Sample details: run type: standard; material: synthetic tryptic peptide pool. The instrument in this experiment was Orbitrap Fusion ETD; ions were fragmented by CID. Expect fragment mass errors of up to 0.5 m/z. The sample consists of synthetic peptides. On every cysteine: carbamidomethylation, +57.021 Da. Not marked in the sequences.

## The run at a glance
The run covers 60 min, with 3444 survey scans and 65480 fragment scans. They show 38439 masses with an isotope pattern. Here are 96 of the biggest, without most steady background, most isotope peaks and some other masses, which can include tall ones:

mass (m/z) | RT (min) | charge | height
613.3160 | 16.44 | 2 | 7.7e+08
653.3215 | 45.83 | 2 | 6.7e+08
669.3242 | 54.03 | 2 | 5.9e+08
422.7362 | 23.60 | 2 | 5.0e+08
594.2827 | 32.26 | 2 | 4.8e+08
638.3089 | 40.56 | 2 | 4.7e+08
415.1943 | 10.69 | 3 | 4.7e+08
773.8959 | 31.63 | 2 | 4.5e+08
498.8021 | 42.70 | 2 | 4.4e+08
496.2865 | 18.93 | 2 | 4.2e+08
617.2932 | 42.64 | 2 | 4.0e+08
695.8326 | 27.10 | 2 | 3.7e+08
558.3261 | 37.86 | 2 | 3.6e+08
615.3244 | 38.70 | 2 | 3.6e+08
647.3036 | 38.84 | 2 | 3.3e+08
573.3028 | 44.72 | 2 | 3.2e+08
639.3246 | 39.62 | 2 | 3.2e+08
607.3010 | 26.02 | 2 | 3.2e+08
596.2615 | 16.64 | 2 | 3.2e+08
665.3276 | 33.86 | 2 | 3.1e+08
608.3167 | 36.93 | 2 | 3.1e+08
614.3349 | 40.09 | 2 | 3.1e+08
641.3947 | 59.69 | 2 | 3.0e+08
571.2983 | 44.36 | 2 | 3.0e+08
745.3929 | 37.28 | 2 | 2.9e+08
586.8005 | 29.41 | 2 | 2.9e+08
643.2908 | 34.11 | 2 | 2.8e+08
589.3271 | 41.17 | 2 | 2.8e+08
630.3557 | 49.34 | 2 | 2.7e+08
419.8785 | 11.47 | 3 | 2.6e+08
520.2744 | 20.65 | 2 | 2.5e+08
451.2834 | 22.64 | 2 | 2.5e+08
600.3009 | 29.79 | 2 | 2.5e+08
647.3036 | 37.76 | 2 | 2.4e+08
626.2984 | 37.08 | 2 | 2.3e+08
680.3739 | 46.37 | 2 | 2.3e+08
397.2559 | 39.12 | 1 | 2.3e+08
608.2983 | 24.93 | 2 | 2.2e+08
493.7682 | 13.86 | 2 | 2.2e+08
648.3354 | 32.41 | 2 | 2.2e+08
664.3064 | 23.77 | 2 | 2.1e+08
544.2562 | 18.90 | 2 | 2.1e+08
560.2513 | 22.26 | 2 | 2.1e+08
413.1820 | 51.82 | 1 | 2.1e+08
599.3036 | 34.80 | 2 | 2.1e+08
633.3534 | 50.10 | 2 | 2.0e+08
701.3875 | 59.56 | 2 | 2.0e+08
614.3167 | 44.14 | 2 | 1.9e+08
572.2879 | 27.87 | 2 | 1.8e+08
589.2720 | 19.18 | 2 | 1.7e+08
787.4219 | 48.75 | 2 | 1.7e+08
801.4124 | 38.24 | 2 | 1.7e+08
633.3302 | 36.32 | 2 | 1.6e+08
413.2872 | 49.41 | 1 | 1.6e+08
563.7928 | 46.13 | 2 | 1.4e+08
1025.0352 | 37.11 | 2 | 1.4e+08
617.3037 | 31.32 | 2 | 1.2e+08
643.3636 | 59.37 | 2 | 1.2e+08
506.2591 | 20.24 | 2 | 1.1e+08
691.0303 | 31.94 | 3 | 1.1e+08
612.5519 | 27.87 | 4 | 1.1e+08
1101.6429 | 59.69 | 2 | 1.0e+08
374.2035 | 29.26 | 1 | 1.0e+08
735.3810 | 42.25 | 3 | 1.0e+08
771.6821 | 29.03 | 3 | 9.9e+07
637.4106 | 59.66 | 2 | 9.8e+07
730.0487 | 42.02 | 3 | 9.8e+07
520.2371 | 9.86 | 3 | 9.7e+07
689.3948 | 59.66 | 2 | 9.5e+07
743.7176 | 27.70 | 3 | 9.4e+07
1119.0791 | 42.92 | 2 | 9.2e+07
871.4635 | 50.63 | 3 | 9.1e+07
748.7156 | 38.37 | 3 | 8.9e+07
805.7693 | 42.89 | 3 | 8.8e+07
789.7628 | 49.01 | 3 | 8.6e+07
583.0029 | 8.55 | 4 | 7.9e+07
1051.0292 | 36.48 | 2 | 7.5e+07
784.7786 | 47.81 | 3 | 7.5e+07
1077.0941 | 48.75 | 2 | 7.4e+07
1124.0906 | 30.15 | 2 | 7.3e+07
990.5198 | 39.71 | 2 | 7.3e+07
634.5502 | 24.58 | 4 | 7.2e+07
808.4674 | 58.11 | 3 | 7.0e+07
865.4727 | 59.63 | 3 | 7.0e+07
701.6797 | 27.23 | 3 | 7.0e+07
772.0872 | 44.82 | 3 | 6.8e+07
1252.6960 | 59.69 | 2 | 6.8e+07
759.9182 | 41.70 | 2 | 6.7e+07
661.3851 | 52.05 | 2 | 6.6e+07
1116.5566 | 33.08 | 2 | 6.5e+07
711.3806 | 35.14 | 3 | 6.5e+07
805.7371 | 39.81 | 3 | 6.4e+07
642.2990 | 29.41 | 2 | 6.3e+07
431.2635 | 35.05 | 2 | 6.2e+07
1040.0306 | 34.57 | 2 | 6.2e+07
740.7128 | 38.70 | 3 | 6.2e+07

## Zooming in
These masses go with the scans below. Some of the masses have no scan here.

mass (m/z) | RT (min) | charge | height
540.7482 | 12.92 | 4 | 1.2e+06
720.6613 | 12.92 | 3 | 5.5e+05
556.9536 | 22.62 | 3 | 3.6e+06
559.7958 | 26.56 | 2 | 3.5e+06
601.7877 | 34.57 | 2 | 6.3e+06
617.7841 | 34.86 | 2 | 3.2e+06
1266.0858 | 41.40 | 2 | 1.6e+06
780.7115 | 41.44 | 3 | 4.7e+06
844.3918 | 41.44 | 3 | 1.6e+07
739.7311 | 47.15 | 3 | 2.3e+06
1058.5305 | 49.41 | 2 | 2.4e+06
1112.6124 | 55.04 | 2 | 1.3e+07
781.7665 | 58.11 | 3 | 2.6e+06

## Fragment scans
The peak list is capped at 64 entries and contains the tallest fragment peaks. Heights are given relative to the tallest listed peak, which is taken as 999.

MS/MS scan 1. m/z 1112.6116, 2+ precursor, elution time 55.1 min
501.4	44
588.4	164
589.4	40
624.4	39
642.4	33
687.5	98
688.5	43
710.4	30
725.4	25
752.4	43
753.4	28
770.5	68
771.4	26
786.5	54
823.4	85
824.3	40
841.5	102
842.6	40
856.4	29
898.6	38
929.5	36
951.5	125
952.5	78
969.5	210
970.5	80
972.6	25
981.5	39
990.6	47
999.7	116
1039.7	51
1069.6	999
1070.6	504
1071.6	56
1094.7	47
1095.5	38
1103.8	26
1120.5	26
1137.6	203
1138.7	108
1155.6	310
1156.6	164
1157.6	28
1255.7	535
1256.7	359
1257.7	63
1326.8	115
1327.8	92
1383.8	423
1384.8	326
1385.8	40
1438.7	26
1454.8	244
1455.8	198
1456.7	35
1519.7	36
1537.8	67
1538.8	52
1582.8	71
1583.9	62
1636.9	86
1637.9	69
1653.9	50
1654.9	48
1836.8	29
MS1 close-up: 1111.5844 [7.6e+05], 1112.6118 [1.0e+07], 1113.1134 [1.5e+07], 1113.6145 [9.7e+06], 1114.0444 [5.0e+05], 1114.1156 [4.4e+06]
Best candidate: IIGGTEAQAGAWPWVVSLQIK
Estimated confidence: very high
Explained peaks:
- 501.4: y4
- 588.4: y5
- 589.4: y5+i
- 624.4: b7-H2O
- 642.4: b7
- 687.5: y6
- 688.5: y6+i
- 752.4: b8-H2O
- 770.5: b8
- 771.4: b8+i
- 786.5: y7
- 823.4: b9-H2O
- 841.5: b9
- 842.6: b9+i
- 898.6: b10
- 951.5: b11-H2O
- 969.5: b11
- 970.5: b11+i
- 972.6: y8
- 999.7: y19^2
- 1069.6: y9
- 1070.6: y9+i
- 1137.6: b12-H2O
- 1138.7: b12-H2O+i
- 1155.6: b12
- 1156.6: b12+i
- 1255.7: y10
- 1256.7: y10+i
- 1326.8: y11
- 1327.8: y11+i
- 1383.8: y12
- 1384.8: y12+i
- 1438.7: b14
- 1454.8: y13
- 1455.8: y13+i
- 1519.7: b15-H2O
- 1537.8: b15
- 1538.8: b15+i
- 1582.8: y14
- 1583.9: y14+i
- 1636.9: b16
- 1637.9: b16+i
- 1653.9: y15
- 1654.9: y15+i

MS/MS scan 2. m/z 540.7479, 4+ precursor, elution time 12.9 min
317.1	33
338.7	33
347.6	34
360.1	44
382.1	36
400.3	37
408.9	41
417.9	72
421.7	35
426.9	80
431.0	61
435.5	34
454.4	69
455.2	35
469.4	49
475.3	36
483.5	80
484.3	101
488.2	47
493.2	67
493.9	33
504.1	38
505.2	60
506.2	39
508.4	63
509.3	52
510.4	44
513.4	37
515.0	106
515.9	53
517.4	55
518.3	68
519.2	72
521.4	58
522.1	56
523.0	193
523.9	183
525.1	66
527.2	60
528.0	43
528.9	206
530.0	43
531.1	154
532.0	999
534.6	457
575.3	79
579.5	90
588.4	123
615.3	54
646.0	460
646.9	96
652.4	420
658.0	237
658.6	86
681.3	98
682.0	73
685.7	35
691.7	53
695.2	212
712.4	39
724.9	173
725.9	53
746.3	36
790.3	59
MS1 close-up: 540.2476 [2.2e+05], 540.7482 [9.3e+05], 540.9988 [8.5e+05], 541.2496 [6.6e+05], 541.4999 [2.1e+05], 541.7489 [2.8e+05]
Best candidate: STQHEESADEQKGSEAEGLK
Estimated confidence: very high
Explained peaks:
- 515.0: y10-H2O^2
- 517.4: y5
- 579.5: y11-H2O^2
- 588.4: y11^2
- 646.0: y12^2
- 658.0: y18^3
- 681.3: y13^2
- 695.2: b6-NH3
- 712.4: b6
- 724.9: y14^2
- 790.3: y8

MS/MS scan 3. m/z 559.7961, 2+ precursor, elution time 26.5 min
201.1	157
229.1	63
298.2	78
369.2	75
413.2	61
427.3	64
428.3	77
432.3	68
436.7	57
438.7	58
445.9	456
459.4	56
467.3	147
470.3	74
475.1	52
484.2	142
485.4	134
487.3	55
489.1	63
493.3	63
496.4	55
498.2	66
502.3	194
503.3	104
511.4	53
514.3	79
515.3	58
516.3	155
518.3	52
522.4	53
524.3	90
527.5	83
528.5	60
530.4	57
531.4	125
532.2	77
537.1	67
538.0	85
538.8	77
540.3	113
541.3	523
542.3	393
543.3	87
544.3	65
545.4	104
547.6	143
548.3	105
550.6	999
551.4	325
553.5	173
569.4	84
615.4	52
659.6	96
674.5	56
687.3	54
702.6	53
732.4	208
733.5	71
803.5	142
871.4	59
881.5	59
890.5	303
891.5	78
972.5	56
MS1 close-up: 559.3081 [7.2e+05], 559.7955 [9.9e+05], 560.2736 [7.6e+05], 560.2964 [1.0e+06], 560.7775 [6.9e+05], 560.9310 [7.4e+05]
Best candidate: DLSAYHALTK
Estimated confidence: very high
Explained peaks:
- 201.1: a2
- 229.1: b2
- 298.2: b3-H2O
- 369.2: b4-H2O
- 432.3: y4
- 445.9: y8^2
- 502.3: y9^2
- 550.6: parent-H2O^2
- 569.4: y5
- 687.3: b6
- 732.4: y6
- 733.5: y6+i
- 803.5: y7
- 871.4: b8
- 890.5: y8
- 891.5: y8+i
- 972.5: b9

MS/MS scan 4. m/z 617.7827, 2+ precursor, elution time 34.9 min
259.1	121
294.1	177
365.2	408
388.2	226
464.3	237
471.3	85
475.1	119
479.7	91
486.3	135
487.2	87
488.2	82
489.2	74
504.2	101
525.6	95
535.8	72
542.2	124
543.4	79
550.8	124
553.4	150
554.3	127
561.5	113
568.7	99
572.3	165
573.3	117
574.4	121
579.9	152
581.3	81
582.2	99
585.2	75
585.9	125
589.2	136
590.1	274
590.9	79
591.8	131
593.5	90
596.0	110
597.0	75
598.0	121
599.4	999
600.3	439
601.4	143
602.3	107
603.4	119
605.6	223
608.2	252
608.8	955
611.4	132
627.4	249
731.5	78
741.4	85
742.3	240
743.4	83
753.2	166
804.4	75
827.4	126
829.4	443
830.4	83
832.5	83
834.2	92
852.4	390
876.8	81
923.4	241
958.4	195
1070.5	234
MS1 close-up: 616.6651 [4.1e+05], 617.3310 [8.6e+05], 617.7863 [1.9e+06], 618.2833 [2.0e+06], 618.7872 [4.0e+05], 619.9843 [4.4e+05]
Best candidate: EFESDYVAFK
Estimated confidence: very high
Explained peaks:
- 259.1: b2-H2O
- 294.1: y2
- 365.2: y3
- 388.2: b3-H2O
- 464.3: y4
- 475.1: b4-H2O
- 479.7: y8^2
- 553.4: y9^2
- 608.2: b5
- 608.8: parent-H2O^2
- 627.4: y5
- 742.3: y6
- 743.4: y6+i
- 753.2: b6-H2O
- 829.4: y7
- 830.4: y7+i
- 852.4: b7-H2O
- 923.4: b8-H2O
- 958.4: y8
- 1070.5: b9-H2O

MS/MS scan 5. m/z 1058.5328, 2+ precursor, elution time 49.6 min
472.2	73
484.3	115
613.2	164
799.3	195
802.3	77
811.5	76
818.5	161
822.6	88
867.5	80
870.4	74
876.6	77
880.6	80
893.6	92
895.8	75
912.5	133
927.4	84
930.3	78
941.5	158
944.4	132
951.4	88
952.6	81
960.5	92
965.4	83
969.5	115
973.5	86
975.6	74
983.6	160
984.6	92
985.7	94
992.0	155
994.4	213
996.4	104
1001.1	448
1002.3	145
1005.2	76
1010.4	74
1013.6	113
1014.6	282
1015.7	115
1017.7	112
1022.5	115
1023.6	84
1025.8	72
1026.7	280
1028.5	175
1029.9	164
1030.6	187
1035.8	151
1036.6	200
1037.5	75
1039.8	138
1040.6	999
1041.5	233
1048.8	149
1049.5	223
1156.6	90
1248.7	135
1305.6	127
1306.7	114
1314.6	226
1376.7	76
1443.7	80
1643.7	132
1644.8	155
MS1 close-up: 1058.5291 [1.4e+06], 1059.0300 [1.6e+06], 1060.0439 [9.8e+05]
Best candidate: DPIFSLEGTQSPLHWNFK
Estimated confidence: very high
Explained peaks:
- 802.3: b7
- 822.6: y14^2
- 895.8: y15^2
- 941.5: y7
- 960.5: b9
- 1001.1: y17^2
- 1010.4: y8-H2O
- 1028.5: y8
- 1049.5: parent-H2O^2
- 1156.6: y9
- 1314.6: y11
- 1443.7: y12
- 1643.7: y14
- 1644.8: y14+i

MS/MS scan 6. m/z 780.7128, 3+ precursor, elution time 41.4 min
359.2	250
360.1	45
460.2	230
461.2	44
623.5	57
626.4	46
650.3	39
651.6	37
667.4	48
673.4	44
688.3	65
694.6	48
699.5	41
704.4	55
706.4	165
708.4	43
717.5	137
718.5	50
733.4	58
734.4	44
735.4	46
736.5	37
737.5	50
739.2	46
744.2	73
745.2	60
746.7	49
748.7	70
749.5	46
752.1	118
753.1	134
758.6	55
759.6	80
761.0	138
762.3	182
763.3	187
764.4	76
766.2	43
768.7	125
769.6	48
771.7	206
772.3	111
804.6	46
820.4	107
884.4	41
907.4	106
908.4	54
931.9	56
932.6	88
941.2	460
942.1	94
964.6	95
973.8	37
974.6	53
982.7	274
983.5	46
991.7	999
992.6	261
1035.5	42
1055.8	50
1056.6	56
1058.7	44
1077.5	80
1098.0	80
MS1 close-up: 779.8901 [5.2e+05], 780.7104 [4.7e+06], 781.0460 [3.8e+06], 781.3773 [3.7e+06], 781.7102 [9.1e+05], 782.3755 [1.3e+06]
Best candidate: SSHPTYTALFSAGLSSCITPDK
Estimated confidence: high
Explained peaks:
- 359.2: y3
- 360.1: y3+i
- 460.2: y4
- 461.2: y4+i
- 717.5: b14^2
- 733.4: y6
- 752.1: b15-H2O^2 or y21^3
- 761.0: b15^2
- 820.4: y7
- 884.4: b17^2
- 907.4: y8
- 908.4: y8+i
- 941.2: b18^2
- 982.7: b19-H2O^2
- 991.7: b19^2
- 1077.5: y10

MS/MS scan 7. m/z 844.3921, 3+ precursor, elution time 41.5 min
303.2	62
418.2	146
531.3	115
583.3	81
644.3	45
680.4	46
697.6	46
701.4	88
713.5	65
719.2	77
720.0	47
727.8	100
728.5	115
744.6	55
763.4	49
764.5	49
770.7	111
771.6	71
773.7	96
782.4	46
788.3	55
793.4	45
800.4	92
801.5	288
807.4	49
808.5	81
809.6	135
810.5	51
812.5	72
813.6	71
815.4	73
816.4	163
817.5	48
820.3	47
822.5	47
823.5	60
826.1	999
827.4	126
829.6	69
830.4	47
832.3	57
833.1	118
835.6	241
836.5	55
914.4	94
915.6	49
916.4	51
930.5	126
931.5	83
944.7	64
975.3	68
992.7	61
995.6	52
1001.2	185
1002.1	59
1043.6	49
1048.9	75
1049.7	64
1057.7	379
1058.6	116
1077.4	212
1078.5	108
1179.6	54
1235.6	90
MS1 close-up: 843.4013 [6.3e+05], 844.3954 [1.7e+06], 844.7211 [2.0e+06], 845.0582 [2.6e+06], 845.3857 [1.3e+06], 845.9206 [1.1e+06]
Best candidate: HGEQMPSFYPAENLDNGLIDQR
Estimated confidence: very high
Explained peaks:
- 303.2: y2
- 418.2: y3
- 531.3: y4
- 583.3: b5
- 680.4: b6
- 701.4: y6
- 727.8: y13^2
- 800.4: y14-H2O^2
- 801.5: b14^2
- 809.6: y14^2
- 815.4: y7
- 914.4: b8
- 930.5: y8
- 931.5: y8+i
- 1001.2: b18^2
- 1043.6: y9
- 1057.7: b19^2
- 1077.4: b9
- 1078.5: b9+i

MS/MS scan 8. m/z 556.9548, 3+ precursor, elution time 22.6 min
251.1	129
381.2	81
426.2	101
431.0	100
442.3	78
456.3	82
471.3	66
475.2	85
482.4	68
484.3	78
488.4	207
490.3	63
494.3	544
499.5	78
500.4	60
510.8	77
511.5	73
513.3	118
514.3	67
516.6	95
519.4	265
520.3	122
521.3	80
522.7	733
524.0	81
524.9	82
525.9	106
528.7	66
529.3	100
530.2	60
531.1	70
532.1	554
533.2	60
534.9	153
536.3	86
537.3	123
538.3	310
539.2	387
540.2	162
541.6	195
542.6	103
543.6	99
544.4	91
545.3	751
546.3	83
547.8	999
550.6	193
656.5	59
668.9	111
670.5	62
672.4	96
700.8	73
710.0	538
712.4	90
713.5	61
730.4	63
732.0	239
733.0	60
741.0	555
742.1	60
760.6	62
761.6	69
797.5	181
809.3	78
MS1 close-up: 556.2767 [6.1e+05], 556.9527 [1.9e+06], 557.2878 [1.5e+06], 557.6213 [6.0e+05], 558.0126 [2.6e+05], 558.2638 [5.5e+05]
Best candidate: LHGSAASHVLHPESGLG
Estimated confidence: very high
Explained peaks:
- 251.1: b2
- 381.2: b8^2
- 431.0: b9^2
- 494.3: b15^3
- 519.4: y16^3 or b6-H2O
- 532.1: b16^3
- 537.3: b6
- 668.9: b13^2
- 710.0: y15^2
- 712.4: b14^2
- 732.0: b15-H2O^2
- 741.0: b15^2
- 797.5: b16^2
- 809.3: y8

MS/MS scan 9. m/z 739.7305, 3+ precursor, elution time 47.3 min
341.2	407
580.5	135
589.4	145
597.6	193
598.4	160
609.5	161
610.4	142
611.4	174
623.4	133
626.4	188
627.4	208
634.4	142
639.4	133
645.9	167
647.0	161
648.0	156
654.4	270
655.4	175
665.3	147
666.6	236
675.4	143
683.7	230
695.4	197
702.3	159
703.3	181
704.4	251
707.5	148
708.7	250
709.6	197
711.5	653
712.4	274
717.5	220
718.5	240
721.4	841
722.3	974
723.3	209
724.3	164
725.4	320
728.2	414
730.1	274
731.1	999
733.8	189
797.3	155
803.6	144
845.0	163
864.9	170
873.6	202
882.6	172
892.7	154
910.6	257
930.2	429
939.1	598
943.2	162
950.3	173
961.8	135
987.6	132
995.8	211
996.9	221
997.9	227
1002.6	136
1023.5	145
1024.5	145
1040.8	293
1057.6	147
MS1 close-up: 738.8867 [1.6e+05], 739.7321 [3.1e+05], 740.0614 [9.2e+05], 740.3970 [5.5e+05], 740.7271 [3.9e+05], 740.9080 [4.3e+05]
Best candidate: HSALSDADIFHLANLTGLPPK
Estimated confidence: very high
Explained peaks:
- 341.2: y3
- 611.4: b6
- 654.4: b12^2 or y12^2
- 725.4: y7
- 797.3: b8
- 803.6: b15^2
- 882.6: b17^2
- 910.6: y9 or b9
- 930.2: b18-H2O^2
- 939.1: b18^2
- 961.8: y18^2
- 987.6: b19^2
- 1023.5: y10
- 1040.8: y20^2
- 1057.6: b10

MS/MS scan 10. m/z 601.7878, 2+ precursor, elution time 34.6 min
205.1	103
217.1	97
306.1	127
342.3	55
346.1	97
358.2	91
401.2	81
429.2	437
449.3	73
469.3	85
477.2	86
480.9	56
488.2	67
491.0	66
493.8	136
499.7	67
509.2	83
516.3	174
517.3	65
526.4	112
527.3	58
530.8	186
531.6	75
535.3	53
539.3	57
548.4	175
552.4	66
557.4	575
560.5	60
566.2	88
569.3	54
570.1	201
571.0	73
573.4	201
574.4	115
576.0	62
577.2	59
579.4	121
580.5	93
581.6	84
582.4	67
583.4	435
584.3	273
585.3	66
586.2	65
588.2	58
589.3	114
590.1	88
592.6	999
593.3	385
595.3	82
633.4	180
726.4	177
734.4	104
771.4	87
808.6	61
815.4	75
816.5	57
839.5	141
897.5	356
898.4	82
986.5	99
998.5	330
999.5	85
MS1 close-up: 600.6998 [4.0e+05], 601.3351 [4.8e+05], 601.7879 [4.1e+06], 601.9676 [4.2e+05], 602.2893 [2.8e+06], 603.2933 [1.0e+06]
Best candidate: DTFLRTYTDA
Estimated confidence: very high
Explained peaks:
- 205.1: y2
- 217.1: b2
- 306.1: y3
- 346.1: b3-H2O
- 449.3: a4
- 469.3: y4
- 477.2: b4
- 493.8: y8^2
- 535.3: y9-H2O^2
- 552.4: y5-H2O
- 557.4: b9^2
- 570.1: y5
- 571.0: y5+i
- 592.6: parent-H2O^2
- 633.4: b5
- 726.4: y6
- 734.4: b6
- 839.5: y7
- 897.5: b7
- 898.4: b7+i
- 986.5: y8
- 998.5: b8
- 999.5: b8+i

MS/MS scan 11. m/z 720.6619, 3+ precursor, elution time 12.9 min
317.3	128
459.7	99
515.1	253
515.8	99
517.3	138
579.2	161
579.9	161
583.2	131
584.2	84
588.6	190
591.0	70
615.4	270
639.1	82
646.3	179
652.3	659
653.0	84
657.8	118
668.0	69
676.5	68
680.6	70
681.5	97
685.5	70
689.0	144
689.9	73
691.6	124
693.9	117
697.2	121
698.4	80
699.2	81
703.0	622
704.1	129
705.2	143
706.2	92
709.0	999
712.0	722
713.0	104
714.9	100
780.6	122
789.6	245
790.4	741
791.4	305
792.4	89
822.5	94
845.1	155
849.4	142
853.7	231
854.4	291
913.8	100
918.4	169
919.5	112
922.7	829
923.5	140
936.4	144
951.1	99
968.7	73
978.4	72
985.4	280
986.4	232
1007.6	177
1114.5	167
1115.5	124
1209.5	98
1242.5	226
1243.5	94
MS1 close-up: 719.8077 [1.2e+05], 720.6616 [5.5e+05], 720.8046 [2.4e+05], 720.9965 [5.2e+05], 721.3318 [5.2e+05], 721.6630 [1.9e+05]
Same neutral mass as scan 2, in a different charge state and at about the same time. The peaks in common include scan 2's y5, y8, y11^2 and y13^2.
Best candidate: STQHEESADEQKGSEAEGLK
Estimated confidence: very high
Explained peaks:
- 317.3: y3
- 459.7: y9^2
- 517.3: y5
- 583.2: b5
- 588.6: y11^2
- 615.4: y17^3 or b17^3
- 646.3: y6
- 681.5: y13^2
- 789.6: y15^2
- 790.4: y8
- 791.4: y8+i
- 822.5: b15^2
- 853.7: y16^2
- 918.4: y9
- 919.5: y9+i
- 922.7: y17^2 or b17^2
- 951.1: b18^2
- 985.4: b9
- 1007.6: b19^2
- 1114.5: b10
- 1115.5: b10+i
- 1242.5: b11
- 1243.5: b11+i

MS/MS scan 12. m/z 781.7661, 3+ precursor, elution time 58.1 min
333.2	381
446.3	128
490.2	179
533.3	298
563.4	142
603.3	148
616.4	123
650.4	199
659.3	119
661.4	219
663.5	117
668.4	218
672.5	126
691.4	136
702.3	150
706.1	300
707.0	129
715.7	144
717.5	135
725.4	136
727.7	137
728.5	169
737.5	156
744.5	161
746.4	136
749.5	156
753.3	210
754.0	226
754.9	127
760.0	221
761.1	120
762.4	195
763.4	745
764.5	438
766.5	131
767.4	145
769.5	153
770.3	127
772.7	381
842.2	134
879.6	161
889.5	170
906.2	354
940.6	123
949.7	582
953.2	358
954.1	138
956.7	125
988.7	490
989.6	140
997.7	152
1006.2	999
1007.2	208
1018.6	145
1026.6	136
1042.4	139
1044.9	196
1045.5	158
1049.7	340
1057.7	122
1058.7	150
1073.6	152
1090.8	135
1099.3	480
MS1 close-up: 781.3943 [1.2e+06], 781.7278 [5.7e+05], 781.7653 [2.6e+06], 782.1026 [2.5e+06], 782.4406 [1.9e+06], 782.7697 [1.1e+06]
Best candidate: KQMIEIIGLVAEEDLQSLSVK
Estimated confidence: very high
Explained peaks:
- 333.2: y3
- 446.3: y4
- 533.3: y5
- 563.4: b10^2
- 659.3: y12^2
- 661.4: y6
- 663.5: b12^2
- 725.4: b6-H2O
- 744.5: y14^2
- 842.2: b15^2
- 889.5: y8
- 906.2: b16^2
- 949.7: b17^2
- 1006.2: b18^2
- 1018.6: y9
- 1026.6: b9
- 1049.7: b19^2
- 1099.3: b20^2

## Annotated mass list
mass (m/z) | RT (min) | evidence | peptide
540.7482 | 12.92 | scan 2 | STQHEESADEQKGSEAEGLK
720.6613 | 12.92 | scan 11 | STQHEESADEQKGSEAEGLK
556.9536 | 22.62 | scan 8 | LHGSAASHVLHPESGLG
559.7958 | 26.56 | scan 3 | DLSAYHALTK
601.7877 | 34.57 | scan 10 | DTFLRTYTDA
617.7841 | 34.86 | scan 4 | EFESDYVAFK
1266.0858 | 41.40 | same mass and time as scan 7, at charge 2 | HGEQMPSFYPAENLDNGLIDQR
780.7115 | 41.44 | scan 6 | SSHPTYTALFSAGLSSCITPDK
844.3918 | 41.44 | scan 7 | HGEQMPSFYPAENLDNGLIDQR
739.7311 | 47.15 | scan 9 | HSALSDADIFHLANLTGLPPK
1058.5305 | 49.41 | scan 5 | DPIFSLEGTQSPLHWNFK
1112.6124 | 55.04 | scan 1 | IIGGTEAQAGAWPWVVSLQIK
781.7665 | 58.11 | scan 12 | KQMIEIIGLVAEEDLQSLSVK